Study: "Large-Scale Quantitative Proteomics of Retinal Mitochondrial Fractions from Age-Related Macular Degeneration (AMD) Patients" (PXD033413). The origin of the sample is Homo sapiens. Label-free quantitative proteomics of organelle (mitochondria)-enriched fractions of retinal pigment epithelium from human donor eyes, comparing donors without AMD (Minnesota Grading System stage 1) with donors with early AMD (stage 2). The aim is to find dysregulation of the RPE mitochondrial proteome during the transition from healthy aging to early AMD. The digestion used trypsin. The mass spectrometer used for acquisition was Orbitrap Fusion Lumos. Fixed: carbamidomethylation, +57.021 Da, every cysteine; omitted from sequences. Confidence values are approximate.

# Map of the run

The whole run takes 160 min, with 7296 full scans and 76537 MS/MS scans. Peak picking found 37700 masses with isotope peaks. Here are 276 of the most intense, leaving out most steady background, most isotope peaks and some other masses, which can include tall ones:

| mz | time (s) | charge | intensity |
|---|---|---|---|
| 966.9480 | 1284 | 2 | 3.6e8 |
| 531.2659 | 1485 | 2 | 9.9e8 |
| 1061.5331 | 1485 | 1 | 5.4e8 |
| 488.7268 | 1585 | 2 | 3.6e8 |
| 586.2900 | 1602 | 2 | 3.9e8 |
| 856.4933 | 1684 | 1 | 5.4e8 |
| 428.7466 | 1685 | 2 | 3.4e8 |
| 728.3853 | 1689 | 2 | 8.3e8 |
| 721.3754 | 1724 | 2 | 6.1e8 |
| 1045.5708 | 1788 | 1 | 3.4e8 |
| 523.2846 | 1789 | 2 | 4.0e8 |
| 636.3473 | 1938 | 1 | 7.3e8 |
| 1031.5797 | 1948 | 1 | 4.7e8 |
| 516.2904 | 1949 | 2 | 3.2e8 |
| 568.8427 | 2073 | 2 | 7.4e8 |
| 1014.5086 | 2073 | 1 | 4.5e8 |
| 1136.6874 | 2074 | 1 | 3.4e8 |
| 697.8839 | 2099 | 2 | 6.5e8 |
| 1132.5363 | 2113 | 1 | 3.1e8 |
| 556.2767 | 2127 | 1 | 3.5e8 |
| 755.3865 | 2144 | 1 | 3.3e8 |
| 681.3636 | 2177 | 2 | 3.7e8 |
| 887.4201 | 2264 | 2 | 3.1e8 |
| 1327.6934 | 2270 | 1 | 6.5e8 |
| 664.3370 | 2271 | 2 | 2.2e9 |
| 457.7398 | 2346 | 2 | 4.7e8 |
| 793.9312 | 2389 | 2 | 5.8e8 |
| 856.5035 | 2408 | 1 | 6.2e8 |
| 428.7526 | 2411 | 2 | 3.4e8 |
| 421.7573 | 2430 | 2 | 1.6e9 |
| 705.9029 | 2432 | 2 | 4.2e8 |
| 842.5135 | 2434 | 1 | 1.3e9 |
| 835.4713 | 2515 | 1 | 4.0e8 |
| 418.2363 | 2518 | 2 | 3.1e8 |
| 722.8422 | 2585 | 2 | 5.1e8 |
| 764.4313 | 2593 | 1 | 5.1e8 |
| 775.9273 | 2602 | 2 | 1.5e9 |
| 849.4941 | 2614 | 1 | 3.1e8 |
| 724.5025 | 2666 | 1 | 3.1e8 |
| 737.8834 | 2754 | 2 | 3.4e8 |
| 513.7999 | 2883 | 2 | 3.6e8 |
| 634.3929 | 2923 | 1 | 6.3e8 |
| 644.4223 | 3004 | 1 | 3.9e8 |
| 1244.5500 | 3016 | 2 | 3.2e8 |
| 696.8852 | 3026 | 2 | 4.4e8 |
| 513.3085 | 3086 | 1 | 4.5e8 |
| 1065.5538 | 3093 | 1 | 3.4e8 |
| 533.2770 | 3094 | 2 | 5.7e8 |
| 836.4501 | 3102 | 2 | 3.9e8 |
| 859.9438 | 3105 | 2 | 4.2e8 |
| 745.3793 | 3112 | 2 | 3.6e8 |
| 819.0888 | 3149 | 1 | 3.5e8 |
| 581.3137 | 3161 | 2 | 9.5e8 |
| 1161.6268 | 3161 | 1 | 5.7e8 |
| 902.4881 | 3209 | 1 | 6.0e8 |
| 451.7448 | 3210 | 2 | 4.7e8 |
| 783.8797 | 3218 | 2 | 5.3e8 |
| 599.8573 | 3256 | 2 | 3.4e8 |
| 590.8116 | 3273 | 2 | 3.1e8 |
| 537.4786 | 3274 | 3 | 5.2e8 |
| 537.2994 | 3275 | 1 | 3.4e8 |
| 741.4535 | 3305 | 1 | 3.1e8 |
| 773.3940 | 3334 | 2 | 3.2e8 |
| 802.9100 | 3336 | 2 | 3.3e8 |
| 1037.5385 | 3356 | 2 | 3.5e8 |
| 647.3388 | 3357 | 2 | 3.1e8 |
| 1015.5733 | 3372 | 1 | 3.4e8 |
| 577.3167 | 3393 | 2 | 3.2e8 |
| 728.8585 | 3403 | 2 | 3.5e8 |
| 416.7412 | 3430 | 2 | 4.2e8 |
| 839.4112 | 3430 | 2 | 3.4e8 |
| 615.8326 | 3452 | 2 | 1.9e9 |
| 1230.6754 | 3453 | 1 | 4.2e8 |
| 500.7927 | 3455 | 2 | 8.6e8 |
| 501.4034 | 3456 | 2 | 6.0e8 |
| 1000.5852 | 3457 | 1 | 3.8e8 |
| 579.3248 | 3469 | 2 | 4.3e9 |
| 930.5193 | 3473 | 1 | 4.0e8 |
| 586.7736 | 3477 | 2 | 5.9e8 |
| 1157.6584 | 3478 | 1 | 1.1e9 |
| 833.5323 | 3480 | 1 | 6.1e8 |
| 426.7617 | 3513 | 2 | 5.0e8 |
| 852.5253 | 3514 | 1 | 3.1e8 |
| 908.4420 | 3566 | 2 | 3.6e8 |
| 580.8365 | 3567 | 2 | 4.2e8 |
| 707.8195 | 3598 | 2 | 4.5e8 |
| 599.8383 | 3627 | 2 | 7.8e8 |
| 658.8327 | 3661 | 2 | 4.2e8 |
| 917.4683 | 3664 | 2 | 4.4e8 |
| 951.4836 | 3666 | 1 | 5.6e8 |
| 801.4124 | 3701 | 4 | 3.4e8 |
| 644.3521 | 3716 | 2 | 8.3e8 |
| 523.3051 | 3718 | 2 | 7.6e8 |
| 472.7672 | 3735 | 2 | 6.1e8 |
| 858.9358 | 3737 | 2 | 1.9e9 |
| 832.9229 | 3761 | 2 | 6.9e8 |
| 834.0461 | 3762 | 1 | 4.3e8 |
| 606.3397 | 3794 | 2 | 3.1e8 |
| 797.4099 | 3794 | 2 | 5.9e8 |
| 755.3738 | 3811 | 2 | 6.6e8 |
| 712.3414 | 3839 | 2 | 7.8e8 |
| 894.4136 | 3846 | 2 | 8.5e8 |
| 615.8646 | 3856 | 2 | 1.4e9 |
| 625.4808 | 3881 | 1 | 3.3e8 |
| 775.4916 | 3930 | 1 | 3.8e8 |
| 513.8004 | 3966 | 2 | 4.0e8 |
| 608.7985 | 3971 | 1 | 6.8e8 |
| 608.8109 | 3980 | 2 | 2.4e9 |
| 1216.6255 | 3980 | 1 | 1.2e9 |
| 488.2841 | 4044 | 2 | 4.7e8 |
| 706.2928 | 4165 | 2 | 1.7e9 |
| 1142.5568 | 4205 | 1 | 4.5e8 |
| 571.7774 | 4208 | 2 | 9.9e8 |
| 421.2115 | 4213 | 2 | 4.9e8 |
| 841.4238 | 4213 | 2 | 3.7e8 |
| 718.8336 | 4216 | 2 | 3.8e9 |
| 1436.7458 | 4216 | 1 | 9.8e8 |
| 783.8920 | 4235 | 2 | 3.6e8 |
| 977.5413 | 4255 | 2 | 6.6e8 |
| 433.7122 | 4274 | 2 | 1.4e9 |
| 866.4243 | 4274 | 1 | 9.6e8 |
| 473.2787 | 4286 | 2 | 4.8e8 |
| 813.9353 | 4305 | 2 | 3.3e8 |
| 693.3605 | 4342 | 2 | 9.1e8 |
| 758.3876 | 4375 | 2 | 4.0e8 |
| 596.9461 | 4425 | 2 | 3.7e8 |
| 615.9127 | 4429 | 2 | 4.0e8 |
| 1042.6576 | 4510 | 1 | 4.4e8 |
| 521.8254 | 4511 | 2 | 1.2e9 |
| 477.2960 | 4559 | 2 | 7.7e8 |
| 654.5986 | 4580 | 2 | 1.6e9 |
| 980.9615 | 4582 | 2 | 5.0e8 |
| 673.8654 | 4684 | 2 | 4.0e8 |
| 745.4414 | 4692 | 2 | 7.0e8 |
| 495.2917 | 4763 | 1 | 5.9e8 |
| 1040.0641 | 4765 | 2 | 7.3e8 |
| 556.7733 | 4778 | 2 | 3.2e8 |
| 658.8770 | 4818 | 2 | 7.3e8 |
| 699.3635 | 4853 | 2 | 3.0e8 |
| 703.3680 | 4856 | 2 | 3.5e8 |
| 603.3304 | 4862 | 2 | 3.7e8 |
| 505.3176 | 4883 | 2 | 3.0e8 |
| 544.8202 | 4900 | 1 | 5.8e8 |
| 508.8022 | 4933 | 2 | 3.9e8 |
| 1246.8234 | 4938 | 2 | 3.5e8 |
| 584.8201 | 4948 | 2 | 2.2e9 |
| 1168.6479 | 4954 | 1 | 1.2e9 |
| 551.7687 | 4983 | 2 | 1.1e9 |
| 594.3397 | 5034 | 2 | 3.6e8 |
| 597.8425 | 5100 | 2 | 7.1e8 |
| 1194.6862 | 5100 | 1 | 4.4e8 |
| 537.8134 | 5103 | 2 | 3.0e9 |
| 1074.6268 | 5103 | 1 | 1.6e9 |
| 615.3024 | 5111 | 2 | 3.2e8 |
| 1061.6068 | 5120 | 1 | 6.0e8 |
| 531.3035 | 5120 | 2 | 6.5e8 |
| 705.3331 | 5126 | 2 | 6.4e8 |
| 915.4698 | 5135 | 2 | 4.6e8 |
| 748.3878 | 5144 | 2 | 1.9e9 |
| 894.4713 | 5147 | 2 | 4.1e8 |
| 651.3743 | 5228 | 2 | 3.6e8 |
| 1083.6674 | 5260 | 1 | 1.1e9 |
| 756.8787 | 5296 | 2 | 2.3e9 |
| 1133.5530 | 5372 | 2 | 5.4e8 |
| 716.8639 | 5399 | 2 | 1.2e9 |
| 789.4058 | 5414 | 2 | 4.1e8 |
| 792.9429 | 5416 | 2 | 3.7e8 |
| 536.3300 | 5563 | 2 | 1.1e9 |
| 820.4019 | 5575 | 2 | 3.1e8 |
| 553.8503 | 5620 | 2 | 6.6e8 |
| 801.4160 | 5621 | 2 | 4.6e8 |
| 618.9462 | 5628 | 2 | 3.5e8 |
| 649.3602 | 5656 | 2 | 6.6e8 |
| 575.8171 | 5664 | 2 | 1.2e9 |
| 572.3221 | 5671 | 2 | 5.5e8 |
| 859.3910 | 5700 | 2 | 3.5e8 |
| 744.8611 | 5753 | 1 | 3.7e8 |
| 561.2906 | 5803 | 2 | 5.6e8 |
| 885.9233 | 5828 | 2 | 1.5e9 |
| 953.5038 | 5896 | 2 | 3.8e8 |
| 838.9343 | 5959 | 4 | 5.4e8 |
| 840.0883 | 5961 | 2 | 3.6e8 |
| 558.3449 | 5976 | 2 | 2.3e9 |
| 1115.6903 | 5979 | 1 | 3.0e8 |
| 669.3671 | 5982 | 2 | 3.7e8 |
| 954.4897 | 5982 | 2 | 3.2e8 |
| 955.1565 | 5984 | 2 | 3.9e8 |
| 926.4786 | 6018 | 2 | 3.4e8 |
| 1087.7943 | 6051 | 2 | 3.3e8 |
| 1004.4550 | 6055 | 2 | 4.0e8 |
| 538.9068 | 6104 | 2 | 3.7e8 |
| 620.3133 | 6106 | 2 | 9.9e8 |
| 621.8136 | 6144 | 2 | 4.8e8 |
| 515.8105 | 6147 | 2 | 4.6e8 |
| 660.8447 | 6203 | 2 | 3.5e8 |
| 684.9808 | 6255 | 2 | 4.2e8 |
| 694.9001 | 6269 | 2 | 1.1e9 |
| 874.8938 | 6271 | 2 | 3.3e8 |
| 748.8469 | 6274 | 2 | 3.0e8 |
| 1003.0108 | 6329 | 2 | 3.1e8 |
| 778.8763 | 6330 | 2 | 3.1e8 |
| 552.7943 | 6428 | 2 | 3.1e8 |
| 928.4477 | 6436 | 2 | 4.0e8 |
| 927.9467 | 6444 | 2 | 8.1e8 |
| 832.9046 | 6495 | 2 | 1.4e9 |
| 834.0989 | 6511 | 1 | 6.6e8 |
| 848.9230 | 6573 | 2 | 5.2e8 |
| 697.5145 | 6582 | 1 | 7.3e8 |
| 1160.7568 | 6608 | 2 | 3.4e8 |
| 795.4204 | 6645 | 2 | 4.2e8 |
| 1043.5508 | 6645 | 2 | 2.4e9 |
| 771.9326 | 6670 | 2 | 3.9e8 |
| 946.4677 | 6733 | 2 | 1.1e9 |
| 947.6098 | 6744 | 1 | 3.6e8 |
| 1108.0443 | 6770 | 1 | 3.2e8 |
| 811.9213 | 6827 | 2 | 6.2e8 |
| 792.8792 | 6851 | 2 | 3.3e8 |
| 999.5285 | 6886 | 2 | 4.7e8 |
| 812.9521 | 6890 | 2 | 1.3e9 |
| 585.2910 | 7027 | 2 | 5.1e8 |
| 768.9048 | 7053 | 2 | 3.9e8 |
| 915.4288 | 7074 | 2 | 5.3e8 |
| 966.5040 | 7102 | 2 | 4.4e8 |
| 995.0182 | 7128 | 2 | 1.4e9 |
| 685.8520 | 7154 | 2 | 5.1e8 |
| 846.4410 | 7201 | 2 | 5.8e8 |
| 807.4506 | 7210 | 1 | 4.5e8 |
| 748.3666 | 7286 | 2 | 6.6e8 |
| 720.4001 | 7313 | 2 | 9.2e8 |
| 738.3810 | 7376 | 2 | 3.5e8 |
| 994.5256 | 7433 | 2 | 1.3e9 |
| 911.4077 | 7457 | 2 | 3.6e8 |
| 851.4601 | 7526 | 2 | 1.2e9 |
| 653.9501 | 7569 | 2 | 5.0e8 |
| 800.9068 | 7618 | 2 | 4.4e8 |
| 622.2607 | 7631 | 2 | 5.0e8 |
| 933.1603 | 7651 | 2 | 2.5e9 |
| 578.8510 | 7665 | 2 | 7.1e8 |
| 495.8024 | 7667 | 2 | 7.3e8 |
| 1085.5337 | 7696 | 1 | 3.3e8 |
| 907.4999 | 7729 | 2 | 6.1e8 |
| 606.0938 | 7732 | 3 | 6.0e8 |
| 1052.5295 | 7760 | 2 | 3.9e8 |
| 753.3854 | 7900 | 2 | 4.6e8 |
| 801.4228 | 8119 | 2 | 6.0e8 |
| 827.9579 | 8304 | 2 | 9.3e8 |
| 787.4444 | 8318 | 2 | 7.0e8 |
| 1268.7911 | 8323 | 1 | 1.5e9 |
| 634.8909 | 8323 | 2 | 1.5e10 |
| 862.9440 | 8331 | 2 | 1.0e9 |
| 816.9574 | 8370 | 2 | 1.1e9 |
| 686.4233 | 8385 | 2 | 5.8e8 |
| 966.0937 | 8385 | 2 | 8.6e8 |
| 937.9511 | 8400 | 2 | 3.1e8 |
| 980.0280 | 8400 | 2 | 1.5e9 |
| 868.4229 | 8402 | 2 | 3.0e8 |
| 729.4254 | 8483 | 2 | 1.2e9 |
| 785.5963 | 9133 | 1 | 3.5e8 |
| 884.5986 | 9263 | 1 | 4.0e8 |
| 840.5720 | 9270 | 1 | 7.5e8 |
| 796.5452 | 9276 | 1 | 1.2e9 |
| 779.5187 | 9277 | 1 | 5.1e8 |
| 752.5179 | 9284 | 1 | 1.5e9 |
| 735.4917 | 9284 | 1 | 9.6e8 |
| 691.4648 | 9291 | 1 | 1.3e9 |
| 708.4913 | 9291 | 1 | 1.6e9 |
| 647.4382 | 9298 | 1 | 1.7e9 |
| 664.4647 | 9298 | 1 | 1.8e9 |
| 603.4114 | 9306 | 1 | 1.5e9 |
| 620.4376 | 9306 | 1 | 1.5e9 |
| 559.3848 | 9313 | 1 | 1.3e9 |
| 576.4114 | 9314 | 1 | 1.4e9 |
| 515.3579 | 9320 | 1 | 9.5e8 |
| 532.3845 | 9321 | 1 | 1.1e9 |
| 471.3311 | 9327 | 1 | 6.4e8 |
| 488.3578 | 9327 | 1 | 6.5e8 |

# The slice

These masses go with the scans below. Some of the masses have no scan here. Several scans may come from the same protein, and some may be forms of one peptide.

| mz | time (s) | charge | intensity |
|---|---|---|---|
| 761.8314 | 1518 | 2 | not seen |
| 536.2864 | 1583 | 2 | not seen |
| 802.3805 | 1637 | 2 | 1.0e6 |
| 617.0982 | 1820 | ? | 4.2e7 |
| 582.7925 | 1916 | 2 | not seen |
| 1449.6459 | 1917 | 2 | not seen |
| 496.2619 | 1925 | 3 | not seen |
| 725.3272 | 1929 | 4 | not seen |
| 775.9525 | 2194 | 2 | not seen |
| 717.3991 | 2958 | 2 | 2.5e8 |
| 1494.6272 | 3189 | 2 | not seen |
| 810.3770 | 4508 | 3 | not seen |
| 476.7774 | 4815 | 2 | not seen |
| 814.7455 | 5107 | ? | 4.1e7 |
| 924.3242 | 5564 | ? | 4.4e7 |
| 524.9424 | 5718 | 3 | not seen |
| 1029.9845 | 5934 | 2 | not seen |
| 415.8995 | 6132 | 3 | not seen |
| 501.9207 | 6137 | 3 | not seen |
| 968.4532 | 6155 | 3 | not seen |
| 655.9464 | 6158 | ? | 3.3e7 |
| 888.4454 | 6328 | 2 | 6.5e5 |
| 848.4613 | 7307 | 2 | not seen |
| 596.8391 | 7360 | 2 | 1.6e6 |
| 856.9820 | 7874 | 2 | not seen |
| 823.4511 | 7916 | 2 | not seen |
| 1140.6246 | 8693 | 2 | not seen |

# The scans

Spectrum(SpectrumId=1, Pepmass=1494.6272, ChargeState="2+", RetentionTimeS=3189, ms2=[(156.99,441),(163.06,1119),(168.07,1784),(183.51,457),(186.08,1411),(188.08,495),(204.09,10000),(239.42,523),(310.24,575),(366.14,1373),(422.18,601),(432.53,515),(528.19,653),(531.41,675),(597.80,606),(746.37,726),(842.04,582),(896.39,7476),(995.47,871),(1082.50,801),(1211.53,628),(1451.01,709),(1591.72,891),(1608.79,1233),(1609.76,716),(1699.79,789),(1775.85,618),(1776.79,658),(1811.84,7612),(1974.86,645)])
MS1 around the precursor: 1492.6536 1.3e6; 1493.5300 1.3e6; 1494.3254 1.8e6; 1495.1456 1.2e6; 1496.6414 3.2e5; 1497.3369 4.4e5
Peptide: LVAN(+1378.48)ESVPFETSCR with an M+1 precursor
Assignment confidence: 90%
Source protein: Transmembrane prolyl 4-hydroxylase (P4HTM, Q9NXG6)
Identified fragments: 168.07 ox HexNAc-2H2O, 186.08 ox HexNAc-H2O, 204.09 ox HexNAc, 366.14 ox HexHexNAc, 422.18 y(3), 528.19 ox Hex2HexNAc, 896.39 y(7), 995.47 y(8), 1082.50 y(9), 1211.53 y(10), 1608.79 Y0, 1811.84 Y1

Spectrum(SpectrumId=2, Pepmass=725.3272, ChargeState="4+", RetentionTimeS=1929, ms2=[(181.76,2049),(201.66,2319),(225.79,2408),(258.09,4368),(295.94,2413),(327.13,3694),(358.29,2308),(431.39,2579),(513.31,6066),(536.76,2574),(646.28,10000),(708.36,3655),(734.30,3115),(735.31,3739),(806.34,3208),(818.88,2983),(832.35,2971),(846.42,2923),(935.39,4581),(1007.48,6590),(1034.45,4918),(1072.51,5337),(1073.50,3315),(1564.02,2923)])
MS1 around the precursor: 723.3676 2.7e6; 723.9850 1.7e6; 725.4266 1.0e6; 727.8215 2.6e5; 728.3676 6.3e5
Peptide: YGEGGHYHAHVDSGPVYPETICSHTK
Assignment confidence: 60%
Source protein: Transmembrane prolyl 4-hydroxylase (P4HTM, Q9NXG6), if the peptide is right
Identified fragments: 536.76 y(9)^2+, 734.30 b(14)^2+, 846.42 y(7), 1072.51 y(9)

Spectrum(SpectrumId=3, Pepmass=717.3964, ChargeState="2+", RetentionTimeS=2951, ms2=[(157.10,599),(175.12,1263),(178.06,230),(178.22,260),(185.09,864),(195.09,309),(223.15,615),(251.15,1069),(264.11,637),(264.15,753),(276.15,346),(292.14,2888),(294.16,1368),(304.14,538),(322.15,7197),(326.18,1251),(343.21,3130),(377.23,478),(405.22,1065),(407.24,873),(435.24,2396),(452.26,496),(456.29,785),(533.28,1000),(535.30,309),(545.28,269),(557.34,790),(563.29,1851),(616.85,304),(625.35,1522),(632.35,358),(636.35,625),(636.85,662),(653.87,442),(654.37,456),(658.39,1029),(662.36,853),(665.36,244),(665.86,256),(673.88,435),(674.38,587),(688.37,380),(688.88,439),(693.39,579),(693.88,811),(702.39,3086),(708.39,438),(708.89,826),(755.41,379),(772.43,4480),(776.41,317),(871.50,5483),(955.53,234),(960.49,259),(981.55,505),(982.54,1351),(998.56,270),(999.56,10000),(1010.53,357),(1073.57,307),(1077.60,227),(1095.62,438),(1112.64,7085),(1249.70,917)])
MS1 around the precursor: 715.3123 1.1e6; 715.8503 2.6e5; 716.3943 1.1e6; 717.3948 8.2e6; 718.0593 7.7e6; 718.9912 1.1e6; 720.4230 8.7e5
Peptide: no reliable match

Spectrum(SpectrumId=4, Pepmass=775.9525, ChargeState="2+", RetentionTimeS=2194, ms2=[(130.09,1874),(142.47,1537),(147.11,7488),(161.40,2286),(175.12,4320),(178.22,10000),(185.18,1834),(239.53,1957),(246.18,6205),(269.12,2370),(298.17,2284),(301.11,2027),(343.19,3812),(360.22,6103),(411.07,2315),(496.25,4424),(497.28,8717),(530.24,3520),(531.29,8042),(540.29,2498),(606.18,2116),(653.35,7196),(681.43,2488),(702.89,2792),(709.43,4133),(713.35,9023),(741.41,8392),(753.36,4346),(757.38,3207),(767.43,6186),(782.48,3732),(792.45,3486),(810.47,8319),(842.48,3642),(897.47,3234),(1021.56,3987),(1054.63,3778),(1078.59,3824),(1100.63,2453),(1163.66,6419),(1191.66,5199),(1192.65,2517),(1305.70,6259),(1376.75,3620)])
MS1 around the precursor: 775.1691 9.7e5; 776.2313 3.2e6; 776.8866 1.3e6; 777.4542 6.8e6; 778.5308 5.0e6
Peptide: RKPDIVTPNGLNVK
Assignment confidence: 99%
Source protein: Glycogen [starch] synthase, muscle (GYS1, P13807)
Identified fragments: 130.09 y(1)-17, 147.11 y(1), 246.18 y(2), 269.12 int(PNG), 298.17 int(VTP), 343.19 y(3)-17, 360.22 y(3), 496.25 int(PNGLN), 497.28 b(4), 531.29 b(10)-17^2+, 653.35 b(12)^2+, 681.43 a(6), 702.89 b(13)^2+, 709.43 b(6), 741.41 y(7), 767.43 precursor-17^2+, 782.48 a(7), 792.45 b(7)-18, 810.47 b(7), 842.48 y(8), 1021.56 b(9), 1054.63 y(10), 1078.59 b(10), 1191.66 b(11), 1305.70 b(12), 1376.75 y(13)-18

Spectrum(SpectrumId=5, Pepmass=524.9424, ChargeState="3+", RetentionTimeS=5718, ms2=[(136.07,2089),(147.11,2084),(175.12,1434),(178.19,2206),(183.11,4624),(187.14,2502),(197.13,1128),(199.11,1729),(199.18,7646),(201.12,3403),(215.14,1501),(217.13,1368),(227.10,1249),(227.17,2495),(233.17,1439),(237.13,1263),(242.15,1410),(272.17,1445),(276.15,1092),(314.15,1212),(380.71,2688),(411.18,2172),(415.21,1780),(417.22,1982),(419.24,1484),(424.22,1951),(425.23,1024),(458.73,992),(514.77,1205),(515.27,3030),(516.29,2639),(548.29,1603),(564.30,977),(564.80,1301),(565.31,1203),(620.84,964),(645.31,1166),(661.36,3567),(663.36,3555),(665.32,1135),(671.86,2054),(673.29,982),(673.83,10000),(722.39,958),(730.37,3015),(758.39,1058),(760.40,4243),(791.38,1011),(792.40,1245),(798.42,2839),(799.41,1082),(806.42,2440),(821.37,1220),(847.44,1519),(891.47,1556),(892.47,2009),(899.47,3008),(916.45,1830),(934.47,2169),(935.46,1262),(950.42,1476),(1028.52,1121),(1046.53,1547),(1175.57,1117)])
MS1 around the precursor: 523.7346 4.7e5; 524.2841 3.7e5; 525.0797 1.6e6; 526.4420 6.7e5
Peptide: LLGNEFTHLEFPR
Assignment confidence: 99%
Source protein: Protein phosphatase 1H (PPM1H, Q9ULR3)
Identified fragments: 175.12 y(1), 199.18 a(2), 227.17 b(2), 272.17 y(2), 419.24 y(3), 514.77 y(8)-18^2+, 515.27 y(8)-17^2+, 548.29 y(4), 645.31 y(10)^2+, 661.36 y(5), 665.32 y(11)-17^2+, 673.83 y(11)^2+, 730.37 y(12)^2+, 798.42 y(6), 899.47 y(7), 1028.52 y(8)-18, 1046.53 y(8), 1175.57 y(9)

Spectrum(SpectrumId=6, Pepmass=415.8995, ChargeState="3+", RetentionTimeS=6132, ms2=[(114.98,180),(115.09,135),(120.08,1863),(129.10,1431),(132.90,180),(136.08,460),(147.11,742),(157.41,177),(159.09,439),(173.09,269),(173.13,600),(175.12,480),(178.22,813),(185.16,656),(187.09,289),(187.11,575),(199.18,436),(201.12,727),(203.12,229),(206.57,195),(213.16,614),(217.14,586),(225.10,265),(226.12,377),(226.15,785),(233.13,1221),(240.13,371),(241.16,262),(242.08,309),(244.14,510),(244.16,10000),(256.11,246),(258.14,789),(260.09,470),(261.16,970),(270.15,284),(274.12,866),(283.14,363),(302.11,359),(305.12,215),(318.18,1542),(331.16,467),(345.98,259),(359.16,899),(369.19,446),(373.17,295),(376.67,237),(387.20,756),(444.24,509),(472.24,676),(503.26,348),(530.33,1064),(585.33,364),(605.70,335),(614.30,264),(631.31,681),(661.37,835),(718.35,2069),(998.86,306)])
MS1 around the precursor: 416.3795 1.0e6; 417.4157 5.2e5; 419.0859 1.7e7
Peptide: GSDVIIMLVGNK
Assignment confidence: 99%
Source protein: Ras-related protein Rab-6A (RAB6A, P20340) (or a close relative)
Identified fragments: 129.10 y(1)-18, 147.11 y(1), 242.08 b(3)-18, 260.09 b(3), 261.16 y(2), 318.18 y(3), 331.16 a(4), 359.16 b(4), 444.24 a(5), 472.24 b(5), 530.33 y(5), 585.33 b(6), 661.37 y(6)

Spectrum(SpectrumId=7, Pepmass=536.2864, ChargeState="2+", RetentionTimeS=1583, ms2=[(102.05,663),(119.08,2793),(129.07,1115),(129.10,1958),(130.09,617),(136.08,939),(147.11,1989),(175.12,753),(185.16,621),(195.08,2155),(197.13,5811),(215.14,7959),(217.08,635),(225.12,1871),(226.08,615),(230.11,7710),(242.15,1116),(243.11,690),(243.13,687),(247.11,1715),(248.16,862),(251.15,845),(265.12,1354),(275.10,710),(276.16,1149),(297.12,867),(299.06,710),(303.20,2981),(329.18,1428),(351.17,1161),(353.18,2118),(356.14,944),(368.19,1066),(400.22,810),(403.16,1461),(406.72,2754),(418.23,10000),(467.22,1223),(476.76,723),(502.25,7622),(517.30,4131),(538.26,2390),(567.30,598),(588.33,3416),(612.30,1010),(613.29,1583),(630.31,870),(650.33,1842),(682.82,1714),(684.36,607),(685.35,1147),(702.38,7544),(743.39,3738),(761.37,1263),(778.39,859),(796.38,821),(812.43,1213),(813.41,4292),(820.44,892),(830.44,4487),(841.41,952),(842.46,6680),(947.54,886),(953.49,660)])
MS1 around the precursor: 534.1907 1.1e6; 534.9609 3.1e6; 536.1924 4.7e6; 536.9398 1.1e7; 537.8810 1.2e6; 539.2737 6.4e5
Peptide: TQVLQPEEK
Assignment confidence: 99%
Source protein: Mitochondrial inner membrane m-AAA protease component AFG3L2 (AFG3L2, Q9Y4W6)
Identified fragments: 102.05 imm E, 129.10 y(1)-18, 130.09 y(1)-17, 147.11 y(1), 230.11 b(2), 276.16 y(2), 329.18 b(3), 356.14 int(PEE), 476.76 y(8)-18^2+, 502.25 y(4), 612.30 y(5)-18, 613.29 y(5)-17, 630.31 y(5), 743.39 y(6), 842.46 y(7), 953.49 y(8)-17

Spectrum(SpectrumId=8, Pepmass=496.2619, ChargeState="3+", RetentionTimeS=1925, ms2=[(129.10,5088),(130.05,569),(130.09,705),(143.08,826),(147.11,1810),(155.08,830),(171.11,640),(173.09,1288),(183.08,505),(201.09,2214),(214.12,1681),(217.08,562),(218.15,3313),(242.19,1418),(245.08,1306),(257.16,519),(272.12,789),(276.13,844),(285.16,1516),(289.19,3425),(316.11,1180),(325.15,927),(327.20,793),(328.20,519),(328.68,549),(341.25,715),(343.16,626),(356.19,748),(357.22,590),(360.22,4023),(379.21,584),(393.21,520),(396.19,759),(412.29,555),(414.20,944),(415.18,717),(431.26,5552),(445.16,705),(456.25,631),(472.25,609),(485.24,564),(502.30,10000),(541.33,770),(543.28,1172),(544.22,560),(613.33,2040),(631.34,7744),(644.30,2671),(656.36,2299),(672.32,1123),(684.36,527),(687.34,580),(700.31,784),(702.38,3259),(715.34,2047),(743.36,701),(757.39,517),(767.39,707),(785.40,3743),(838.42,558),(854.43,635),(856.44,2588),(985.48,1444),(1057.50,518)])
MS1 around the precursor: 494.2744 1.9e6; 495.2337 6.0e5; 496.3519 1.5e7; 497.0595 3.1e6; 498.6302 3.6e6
Peptide: IKVAEDEAEAAAAAK
Assignment confidence: 99%
Source protein: Amino acid transporter heavy chain SLC3A2 (SLC3A2, P08195)
Identified fragments: 129.10 y(1)-18, 130.09 y(1)-17, 143.08 int(AA), 147.11 y(1), 171.11 int(VA), 173.09 int(AE-28), 183.08 int(AE-18), 201.09 int(AE), 214.12 int(AAA), 217.08 int(ED-28), 218.15 y(2), 242.19 b(2), 245.08 int(ED), 272.12 int(AEA), 285.16 int(AAAA), 289.19 y(3), 316.11 int(AED), 328.68 b(6)^2+, 341.25 b(3), 343.16 int(AEAA), 360.22 y(4), 393.21 b(7)^2+, 412.29 b(4), 415.18 int(VAED), 431.26 y(5), 445.16 int(AEDE), 502.30 y(6), 541.33 b(5), 613.33 y(7)-18, 631.34 y(7), 656.36 b(6), 684.36 y(8)-18, 687.34 y(14)^2+, 702.38 y(8), 767.39 b(7)-18, 785.40 b(7), 838.42 b(8)-18, 856.44 b(8), 985.48 b(9)

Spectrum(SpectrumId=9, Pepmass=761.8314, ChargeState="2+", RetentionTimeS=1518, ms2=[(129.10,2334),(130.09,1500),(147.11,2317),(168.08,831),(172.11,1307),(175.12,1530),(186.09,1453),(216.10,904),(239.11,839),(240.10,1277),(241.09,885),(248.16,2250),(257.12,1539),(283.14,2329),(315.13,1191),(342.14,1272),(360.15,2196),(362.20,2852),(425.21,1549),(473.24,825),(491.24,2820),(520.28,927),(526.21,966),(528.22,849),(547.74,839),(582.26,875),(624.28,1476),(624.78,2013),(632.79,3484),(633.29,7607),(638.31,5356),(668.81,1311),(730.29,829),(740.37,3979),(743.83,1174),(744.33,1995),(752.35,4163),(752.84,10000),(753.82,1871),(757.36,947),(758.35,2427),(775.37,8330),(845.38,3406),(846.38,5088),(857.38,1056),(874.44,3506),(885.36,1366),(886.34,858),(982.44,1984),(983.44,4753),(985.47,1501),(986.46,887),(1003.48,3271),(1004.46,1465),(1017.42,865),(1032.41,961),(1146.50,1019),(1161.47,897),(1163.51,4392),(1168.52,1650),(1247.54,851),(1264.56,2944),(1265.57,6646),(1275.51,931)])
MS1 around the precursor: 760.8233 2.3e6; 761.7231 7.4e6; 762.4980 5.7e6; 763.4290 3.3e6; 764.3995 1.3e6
Peptide: GSNTCEVHFENTK
Assignment confidence: 99%
Source protein: Complex I assembly factor ACAD9, mitochondrial (ACAD9, Q9H845)
Identified fragments: 129.10 y(1)-18, 130.09 y(1)-17, 147.11 y(1), 216.10 int(NT), 241.09 b(3)-18, 248.16 y(2), 342.14 b(4)-18, 360.15 b(4), 362.20 y(3), 473.24 y(4)-18, 491.24 y(4), 526.21 int(CEVH), 528.22 int(HFEN), 582.26 y(9)^2+, 632.79 y(10)^2+, 638.31 y(5), 730.29 b(7)-18, 757.36 y(6)-18, 758.35 y(6)-17, 775.37 y(6), 874.44 y(7), 885.36 b(8), 985.47 y(8)-18, 986.46 y(8)-17, 1003.48 y(8), 1032.41 b(9), 1161.47 b(10), 1163.51 y(9), 1247.54 y(10)-17, 1264.56 y(10), 1275.51 b(11)
Probably mixed in: QGAPGQHSGFEYSR, 2+, precursor 760.85. Ions: 175.12 y(1), 186.09 b(2), 257.12 b(3), 425.21 y(3), 845.38 y(7), 982.44 y(8)

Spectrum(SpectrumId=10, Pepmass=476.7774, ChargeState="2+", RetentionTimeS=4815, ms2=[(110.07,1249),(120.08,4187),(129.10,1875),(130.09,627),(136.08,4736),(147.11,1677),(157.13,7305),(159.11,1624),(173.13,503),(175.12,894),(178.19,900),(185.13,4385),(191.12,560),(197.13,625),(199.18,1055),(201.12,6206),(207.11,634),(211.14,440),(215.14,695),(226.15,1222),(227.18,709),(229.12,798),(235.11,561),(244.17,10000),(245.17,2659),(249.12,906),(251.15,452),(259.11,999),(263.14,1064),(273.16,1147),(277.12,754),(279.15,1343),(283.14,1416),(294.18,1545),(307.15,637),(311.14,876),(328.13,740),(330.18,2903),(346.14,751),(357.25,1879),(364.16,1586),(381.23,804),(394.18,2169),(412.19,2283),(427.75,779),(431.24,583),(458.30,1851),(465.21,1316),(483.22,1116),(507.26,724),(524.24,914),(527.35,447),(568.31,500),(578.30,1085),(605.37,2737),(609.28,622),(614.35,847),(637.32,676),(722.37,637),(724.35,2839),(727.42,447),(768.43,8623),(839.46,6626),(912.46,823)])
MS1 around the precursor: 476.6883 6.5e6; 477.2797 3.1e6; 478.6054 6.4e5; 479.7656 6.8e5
Peptide: IAYFTLPK
Assignment confidence: 99%
Source protein: Regulator of nonsense transcripts 1 (UPF1, Q92900)
Identified fragments: 120.08 imm F, 129.10 y(1)-18, 130.09 y(1)-17, 136.08 imm Y, 147.11 y(1), 157.13 a(2), 185.13 b(2), 197.13 int(TL-18), 207.11 int(AY-28), 211.14 int(LP), 215.14 int(TL), 226.15 y(2)-18, 235.11 int(AY), 244.17 y(2), 249.12 int(FT), 283.14 int(YF-28), 294.18 y(5)-18^2+, 311.14 int(YF), 330.18 b(3)-18, 357.25 y(3), 394.18 int(YFT-18), 412.19 int(YFT), 458.30 y(4), 483.22 int(AYFT), 578.30 b(5)-18, 605.37 y(5), 768.43 y(6), 839.46 y(7)

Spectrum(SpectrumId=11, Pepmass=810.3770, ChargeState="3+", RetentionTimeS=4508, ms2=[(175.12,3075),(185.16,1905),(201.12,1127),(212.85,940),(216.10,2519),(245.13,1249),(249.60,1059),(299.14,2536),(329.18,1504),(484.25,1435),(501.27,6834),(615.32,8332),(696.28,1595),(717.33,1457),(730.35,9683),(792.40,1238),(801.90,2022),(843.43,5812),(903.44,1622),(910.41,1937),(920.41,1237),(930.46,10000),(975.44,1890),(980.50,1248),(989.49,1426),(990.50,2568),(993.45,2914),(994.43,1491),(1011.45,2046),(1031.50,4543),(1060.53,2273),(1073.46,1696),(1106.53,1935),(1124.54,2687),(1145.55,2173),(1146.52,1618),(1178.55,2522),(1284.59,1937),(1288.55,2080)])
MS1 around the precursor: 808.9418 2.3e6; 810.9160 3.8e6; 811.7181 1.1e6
Peptide: YYTMHLTTLCNTSLDNPTQR
Assignment confidence: 99%
Source protein: ATP synthase mitochondrial F1 complex assembly factor 2 (ATPAF2, Q8N5M1)
Identified fragments: 175.12 y(1), 201.12 int(SL), 216.10 int(NT), 299.14 a(2), 484.25 y(4)-17, 501.27 y(4), 615.32 y(5), 696.28 b(5), 730.35 y(6), 843.43 y(7), 910.41 b(7), 930.46 y(8), 993.45 b(8)-18, 1011.45 b(8), 1031.50 y(9), 1106.53 b(9)-18, 1124.54 b(9), 1145.55 y(10), 1284.59 b(10), 1288.55 y(11)-17

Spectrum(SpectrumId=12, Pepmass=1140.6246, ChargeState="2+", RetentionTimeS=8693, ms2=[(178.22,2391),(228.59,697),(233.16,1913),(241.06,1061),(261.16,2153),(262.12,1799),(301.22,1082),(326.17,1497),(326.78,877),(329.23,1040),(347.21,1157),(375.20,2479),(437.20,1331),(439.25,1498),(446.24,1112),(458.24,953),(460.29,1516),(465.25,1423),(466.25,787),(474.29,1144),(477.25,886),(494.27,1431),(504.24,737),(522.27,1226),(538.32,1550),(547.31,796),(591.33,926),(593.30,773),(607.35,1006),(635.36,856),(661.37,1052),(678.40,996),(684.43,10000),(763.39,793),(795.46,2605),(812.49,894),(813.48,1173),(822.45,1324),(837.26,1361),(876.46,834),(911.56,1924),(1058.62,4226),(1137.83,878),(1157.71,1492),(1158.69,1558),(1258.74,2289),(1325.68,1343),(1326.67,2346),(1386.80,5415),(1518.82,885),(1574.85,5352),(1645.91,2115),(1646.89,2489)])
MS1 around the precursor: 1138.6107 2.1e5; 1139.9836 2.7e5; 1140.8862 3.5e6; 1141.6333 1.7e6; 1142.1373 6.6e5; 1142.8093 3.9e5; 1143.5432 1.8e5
Peptide: FLFGGLAGMGATVFVQPLDLVK
Assignment confidence: 99%
Source protein: Mitochondrial 2-oxoglutarate/malate carrier protein (SLC25A11, Q02978)
Identified fragments: 233.16 a(2), 261.16 b(2), 262.12 int(FGG), 326.17 int(PLD), 375.20 int(FVQ), 439.25 int(PLDL), 465.25 b(4), 474.29 y(4), 494.27 a(5), 522.27 b(5), 635.36 b(6), 684.43 y(6), 795.46 y(7)-17, 812.49 y(7), 876.46 b(9)-18, 911.56 y(8), 1058.62 y(9), 1258.74 y(11), 1386.80 y(13), 1574.85 y(15), 1645.91 y(16)

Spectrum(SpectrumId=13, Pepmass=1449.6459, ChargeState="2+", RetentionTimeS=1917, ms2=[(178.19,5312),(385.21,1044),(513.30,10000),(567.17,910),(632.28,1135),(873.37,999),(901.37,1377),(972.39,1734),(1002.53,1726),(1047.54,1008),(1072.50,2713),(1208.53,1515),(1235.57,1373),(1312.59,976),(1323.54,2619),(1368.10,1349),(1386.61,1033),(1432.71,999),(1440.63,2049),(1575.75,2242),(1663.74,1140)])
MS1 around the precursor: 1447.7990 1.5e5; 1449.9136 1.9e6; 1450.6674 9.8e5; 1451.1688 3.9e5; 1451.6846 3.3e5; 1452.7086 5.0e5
Peptide: YGEGGHYHAHVDSGPVYPETICSHTK
Assignment confidence: 90%
Source protein: Transmembrane prolyl 4-hydroxylase (P4HTM, Q9NXG6)
Identified fragments: 632.28 y(5), 901.37 b(8), 972.39 b(9), 1072.50 y(9), 1208.53 b(11), 1235.57 y(10), 1323.54 b(12), 1368.10 y(25)^2+, 1440.63 precursor-18^2+, 1575.75 y(14), 1663.74 b(16)

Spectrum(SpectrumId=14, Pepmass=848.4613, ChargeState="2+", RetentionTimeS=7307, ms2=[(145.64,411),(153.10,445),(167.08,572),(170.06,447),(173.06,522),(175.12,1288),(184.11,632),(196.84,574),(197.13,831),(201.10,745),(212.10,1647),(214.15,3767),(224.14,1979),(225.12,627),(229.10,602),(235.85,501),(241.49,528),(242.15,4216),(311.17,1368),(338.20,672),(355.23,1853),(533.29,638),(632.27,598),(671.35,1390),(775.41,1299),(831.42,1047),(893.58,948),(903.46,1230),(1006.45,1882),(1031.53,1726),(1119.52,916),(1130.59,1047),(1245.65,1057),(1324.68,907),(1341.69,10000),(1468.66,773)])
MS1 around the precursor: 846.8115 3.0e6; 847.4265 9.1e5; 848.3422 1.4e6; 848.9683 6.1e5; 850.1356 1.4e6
Peptide: QLIPNVQQLEMNLR
Assignment confidence: 99%
Source protein: Ras-related GTP-binding protein A (RRAGA, Q7L523) (or a close relative)
Identified fragments: 175.12 y(1), 184.11 int(PN-28), 212.10 int(PN), 214.15 a(2), 224.14 b(2)-18, 225.12 b(2)-17, 242.15 b(2), 311.17 int(PNV), 338.20 b(3)-17, 355.23 b(3), 533.29 y(4), 671.35 y(11)^2+, 775.41 y(6), 903.46 y(7), 1031.53 y(8), 1130.59 y(9), 1324.68 y(11)-17, 1341.69 y(11)

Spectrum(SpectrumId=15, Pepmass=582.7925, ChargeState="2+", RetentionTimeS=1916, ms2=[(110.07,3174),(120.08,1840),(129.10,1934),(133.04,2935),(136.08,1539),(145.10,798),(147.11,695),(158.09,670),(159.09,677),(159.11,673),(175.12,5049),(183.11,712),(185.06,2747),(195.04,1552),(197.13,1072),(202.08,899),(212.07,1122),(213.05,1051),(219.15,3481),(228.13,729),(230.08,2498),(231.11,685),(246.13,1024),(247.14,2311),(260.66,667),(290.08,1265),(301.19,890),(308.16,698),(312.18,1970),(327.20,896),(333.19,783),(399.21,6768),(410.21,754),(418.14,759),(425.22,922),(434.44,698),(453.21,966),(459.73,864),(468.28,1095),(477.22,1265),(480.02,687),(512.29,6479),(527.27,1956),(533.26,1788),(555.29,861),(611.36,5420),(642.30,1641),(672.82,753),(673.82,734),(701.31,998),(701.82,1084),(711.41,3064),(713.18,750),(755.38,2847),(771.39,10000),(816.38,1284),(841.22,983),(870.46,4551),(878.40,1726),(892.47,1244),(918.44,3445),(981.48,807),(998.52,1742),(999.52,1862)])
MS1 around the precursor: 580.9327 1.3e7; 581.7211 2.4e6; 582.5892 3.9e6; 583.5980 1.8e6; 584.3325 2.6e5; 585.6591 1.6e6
Peptide: VFYIDHNTR
Assignment confidence: 99%
Source protein: Protein WWC3 (WWC3, Q9ULE0) (or a close relative)
Identified fragments: 110.07 imm H, 120.08 imm F, 136.08 imm Y, 158.09 y(1)-17, 175.12 y(1), 219.15 a(2), 247.14 b(2), 410.21 b(3), 459.73 y(7)^2+, 527.27 y(4), 533.26 y(8)^2+, 642.30 y(5), 755.38 y(6), 918.44 y(7)

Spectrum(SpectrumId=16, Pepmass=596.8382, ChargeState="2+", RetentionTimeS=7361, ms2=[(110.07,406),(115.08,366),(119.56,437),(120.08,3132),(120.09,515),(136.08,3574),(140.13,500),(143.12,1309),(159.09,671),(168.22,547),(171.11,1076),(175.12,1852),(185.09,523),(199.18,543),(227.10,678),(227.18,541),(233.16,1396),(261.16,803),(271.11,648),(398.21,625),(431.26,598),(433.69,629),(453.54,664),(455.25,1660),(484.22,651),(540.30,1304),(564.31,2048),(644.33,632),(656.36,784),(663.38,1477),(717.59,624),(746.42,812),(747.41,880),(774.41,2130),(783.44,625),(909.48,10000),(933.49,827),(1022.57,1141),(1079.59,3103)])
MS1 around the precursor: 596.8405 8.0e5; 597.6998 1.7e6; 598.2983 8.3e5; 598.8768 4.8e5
Peptide: LGIYT(-18.01)VLFER
Assignment confidence: 90%
Source protein: Mitochondrial 2-oxoglutarate/malate carrier protein (SLC25A11, Q02978)
Identified fragments: 120.08 imm F, 136.08 imm Y, 143.12 a(2), 171.11 b(2), 175.12 y(1), 233.16 int(LF-28), 261.16 int(LF), 455.25 y(7)^2+, 540.30 y(9)^2+, 564.31 y(4), 663.38 y(5), 746.42 y(6), 909.48 y(7), 1022.57 y(8), 1079.59 y(9)

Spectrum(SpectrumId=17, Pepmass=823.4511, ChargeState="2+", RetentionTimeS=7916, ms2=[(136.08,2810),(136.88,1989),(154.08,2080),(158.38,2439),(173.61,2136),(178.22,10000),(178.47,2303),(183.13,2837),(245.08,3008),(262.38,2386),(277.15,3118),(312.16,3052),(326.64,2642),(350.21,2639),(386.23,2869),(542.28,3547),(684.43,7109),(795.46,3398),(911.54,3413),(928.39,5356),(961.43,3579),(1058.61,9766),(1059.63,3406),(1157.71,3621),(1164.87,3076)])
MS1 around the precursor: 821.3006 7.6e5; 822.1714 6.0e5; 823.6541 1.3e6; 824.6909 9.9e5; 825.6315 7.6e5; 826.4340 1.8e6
Relative to scan 12, this peptide measures about 634.35 Da lighter. Shared peaks include that scan's y(6), y(8) and y(9).
Peptide: AGMGATVFVQPLDLVK
Assignment confidence: 90%
Source protein: Mitochondrial 2-oxoglutarate/malate carrier protein (SLC25A11, Q02978)
Identified fragments: 684.43 y(6), 795.46 y(7)-17, 911.54 y(8), 1058.61 y(9), 1157.71 y(10)

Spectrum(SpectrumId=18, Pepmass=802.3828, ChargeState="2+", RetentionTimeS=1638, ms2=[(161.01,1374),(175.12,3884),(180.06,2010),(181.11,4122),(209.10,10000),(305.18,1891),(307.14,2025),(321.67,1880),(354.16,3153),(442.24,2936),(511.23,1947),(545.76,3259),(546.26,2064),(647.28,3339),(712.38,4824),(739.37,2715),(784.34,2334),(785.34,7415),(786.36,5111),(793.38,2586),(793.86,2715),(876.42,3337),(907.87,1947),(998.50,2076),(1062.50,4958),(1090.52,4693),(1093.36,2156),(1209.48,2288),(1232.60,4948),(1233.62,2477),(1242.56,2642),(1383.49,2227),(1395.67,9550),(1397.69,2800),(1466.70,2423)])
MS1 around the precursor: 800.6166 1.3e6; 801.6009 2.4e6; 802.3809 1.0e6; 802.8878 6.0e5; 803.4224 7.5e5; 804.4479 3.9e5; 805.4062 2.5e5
Peptide: HAYGLGEHYNSVTR
Assignment confidence: 99%
Source protein: Deubiquitinase OTUD6B (OTUD6B, Q8N6M0)
Identified fragments: 175.12 y(1), 181.11 a(2), 209.10 b(2), 354.16 b(3)-18, 739.37 y(6), 793.38 precursor-18^2+, 793.86 precursor-17^2+, 876.42 y(7), 1062.50 y(9), 1232.60 y(11), 1395.67 y(12), 1466.70 y(13)

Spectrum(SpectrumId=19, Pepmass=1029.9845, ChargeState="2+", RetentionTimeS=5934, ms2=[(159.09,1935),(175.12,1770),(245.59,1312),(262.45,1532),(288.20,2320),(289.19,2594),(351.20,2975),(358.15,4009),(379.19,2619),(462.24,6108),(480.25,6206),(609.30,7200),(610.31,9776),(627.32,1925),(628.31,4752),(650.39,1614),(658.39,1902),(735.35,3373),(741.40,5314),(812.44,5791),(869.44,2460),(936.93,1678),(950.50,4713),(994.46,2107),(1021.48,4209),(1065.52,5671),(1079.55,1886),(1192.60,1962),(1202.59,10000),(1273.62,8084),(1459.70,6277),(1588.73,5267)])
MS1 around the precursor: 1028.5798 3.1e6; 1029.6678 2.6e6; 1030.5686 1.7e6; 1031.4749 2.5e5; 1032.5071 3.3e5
Peptide: WGNIEWAHDYELQELR
Assignment confidence: 99%
Source protein: ATP synthase mitochondrial F1 complex assembly factor 2 (ATPAF2, Q8N5M1)
Identified fragments: 159.09 imm W, 175.12 y(1), 288.20 y(2), 358.15 b(3), 628.31 y(10)-18^2+, 658.39 y(5), 936.93 y(15)^2+, 950.50 y(7), 994.46 b(8), 1021.48 precursor-17^2+, 1065.52 y(8), 1202.59 y(9), 1273.62 y(10), 1459.70 y(11), 1588.73 y(12)

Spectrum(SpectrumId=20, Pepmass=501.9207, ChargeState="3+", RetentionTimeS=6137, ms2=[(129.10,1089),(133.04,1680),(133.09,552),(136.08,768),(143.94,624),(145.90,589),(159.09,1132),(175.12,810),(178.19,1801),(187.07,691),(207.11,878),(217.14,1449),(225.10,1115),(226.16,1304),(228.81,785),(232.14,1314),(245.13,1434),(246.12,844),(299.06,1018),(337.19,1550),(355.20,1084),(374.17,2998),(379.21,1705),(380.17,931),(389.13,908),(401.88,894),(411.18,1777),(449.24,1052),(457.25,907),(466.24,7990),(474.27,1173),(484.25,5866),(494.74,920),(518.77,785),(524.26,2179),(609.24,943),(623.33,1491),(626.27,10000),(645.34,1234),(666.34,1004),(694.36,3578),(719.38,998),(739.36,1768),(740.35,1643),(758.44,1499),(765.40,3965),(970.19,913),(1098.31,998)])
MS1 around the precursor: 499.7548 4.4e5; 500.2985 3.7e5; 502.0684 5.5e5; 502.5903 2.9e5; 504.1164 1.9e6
Peptide: SHWLVAALCSFGR
Assignment confidence: 99%
Source protein: Bcl-2-related ovarian killer protein (BOK, Q9UMX3)
Identified fragments: 133.04 imm C(cam), 159.09 imm W, 175.12 y(1), 225.10 b(2), 232.14 y(2), 379.21 y(3), 411.18 b(3), 466.24 y(4), 524.26 b(4), 609.24 y(5)-17, 623.33 b(5), 626.27 y(5), 694.36 b(6), 739.36 y(6), 765.40 b(7)

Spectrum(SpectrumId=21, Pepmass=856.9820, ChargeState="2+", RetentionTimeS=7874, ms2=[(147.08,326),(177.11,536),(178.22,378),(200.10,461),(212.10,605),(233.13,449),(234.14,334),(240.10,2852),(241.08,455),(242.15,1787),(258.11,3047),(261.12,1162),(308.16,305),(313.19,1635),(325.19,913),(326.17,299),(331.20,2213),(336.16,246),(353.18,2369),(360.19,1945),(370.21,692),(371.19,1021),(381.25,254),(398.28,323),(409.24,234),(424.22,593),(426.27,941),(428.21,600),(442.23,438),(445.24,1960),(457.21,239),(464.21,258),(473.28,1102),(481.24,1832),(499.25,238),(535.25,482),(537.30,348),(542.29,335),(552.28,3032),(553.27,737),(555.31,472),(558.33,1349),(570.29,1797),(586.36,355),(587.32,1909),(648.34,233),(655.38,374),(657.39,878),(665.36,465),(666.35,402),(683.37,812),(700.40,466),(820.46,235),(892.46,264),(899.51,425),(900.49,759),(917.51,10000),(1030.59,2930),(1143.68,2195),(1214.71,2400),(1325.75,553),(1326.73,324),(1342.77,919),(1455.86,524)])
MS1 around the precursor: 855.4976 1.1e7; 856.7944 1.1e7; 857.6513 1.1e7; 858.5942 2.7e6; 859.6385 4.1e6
Peptide: EQLQALIPYVLNPSK
Assignment confidence: 99%
Source protein: Atlastin-3 (ATL3, Q6DD88)
Identified fragments: 200.10 int(QA), 212.10 int(NP), 233.13 int(PY-28), 234.14 y(2), 240.10 b(2)-18, 241.08 b(2)-17, 242.15 int(QL), 258.11 b(2), 261.12 int(PY), 313.19 y(3)-18, 325.19 int(LNP), 331.20 y(3), 353.18 b(3)-18, 360.19 int(PYV), 370.21 int(QLQ), 371.19 b(3), 426.27 int(LQAL), 428.21 y(4)-17, 445.24 y(4), 473.28 int(IPYV), 481.24 b(4)-18, 499.25 b(4), 542.29 a(5), 552.28 b(5)-18, 558.33 y(5), 570.29 b(5), 587.32 int(PYVLN), 655.38 a(6), 657.39 y(6), 665.36 b(6)-18, 666.35 b(6)-17, 683.37 b(6), 820.46 y(7), 899.51 y(8)-18, 900.49 y(8)-17, 917.51 y(8), 1030.59 y(9), 1143.68 y(10), 1214.71 y(11), 1325.75 y(12)-17, 1342.77 y(12), 1455.86 y(13)

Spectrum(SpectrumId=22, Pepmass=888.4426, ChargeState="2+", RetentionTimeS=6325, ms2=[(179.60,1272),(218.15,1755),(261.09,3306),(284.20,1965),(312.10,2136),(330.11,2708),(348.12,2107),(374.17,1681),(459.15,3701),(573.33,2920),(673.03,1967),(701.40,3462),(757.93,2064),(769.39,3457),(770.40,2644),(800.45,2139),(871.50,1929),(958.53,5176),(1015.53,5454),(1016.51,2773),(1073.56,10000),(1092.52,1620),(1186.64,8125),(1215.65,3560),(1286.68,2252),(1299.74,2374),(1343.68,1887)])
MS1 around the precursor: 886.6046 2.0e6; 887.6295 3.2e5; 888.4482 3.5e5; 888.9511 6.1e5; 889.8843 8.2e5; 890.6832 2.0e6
Peptide: ESMELLDSAVQNLQAK
Assignment confidence: 99%
Source protein: Cytochrome P450 1B1 (CYP1B1, Q16678)
Identified fragments: 218.15 y(2), 261.09 int(ME), 330.11 b(3)-18, 348.12 b(3), 374.17 int(MEL), 459.15 b(4)-18, 573.33 y(5), 701.40 y(6), 800.45 y(7), 871.50 y(8), 958.53 y(9), 1073.56 y(10), 1186.64 y(11), 1299.74 y(12)

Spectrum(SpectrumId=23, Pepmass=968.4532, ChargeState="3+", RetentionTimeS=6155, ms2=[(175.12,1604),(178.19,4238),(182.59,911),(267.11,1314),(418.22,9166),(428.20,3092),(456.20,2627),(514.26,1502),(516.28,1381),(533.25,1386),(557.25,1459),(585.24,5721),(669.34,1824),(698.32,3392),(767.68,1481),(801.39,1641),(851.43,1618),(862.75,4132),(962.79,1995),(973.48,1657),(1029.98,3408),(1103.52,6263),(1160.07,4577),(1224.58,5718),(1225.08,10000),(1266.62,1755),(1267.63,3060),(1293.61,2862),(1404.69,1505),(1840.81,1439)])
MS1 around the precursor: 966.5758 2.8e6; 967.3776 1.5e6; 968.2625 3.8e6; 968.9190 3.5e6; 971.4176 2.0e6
Peptide: GNFHEIFNLTENERPLAVCEN(+0.98)GWR
Assignment confidence: 90%
Source protein: GRAM domain-containing protein 4 (GRAMD4, Q6IC98)
Identified fragments: 175.12 y(1), 267.11 int(HE), 418.22 y(3), 428.20 a(4), 456.20 b(4), 533.25 y(4), 557.25 a(5), 585.24 b(5), 698.32 b(6), 801.39 y(13)^2+, 962.79 precursor-17^3+, 1029.98 y(17)^2+, 1103.52 y(18)^2+, 1160.07 y(19)^2+, 1224.58 y(20)^2+, 1225.08 y(20)^2+ isotope

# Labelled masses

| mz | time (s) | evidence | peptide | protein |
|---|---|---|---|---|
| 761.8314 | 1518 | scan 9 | GSNTCEVHFENTK | ACAD9 |
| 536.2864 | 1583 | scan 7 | TQVLQPEEK | AFG3L2 |
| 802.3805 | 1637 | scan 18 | HAYGLGEHYNSVTR | OTUD6B |
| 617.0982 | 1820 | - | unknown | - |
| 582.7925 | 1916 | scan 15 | VFYIDHNTR | WWC3 (or a close relative) |
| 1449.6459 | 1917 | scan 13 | YGEGGHYHAHVDSGPVYPETICSHTK | P4HTM |
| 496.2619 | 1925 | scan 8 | IKVAEDEAEAAAAAK | SLC3A2 |
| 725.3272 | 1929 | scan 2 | YGEGGHYHAHVDSGPVYPETICSHTK (uncertain) | P4HTM, if the peptide is right |
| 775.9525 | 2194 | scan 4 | RKPDIVTPNGLNVK | GYS1 |
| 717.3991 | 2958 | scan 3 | unknown | - |
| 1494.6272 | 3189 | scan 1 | LVAN(+1378.48)ESVPFETSCR with an M+1 precursor | P4HTM |
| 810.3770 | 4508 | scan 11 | YYTMHLTTLCNTSLDNPTQR | ATPAF2 |
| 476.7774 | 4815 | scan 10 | IAYFTLPK | UPF1 |
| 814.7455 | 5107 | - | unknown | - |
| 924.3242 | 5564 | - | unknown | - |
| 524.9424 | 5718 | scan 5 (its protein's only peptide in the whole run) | LLGNEFTHLEFPR | PPM1H (rests on one peptide) |
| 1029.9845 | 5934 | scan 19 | WGNIEWAHDYELQELR | ATPAF2 |
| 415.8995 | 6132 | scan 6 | GSDVIIMLVGNK | RAB6A (or a close relative) |
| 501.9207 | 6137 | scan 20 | SHWLVAALCSFGR | BOK |
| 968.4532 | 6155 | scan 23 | GNFHEIFNLTENERPLAVCEN(+0.98)GWR | GRAMD4 |
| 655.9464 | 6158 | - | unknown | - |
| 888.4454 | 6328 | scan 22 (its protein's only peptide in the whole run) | ESMELLDSAVQNLQAK | CYP1B1 (rests on one peptide) |
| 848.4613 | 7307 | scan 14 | QLIPNVQQLEMNLR | RRAGA (or a close relative) |
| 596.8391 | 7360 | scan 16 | LGIYT(-18.01)VLFER | SLC25A11 |
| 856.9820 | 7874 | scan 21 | EQLQALIPYVLNPSK | ATL3 |
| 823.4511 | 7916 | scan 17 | AGMGATVFVQPLDLVK | SLC25A11 |
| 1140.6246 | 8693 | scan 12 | FLFGGLAGMGATVFVQPLDLVK | SLC25A11 |

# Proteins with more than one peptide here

- Scans 1 and 13: 2 peptides of Transmembrane prolyl 4-hydroxylase (P4HTM, Q9NXG6). These scans cover residues 319-358 of its 502 residues. Scan 2 may belong here too.
- Scans 11 and 19: 2 peptides of ATP synthase mitochondrial F1 complex assembly factor 2 (ATPAF2, Q8N5M1). These scans cover residues 103-122 and 248-263 of its 289 residues.
- Scans 12, 16 and 17: 3 peptides of Mitochondrial 2-oxoglutarate/malate carrier protein (SLC25A11, Q02978). These scans cover residues 25-46 and 99-108 of its 314 residues.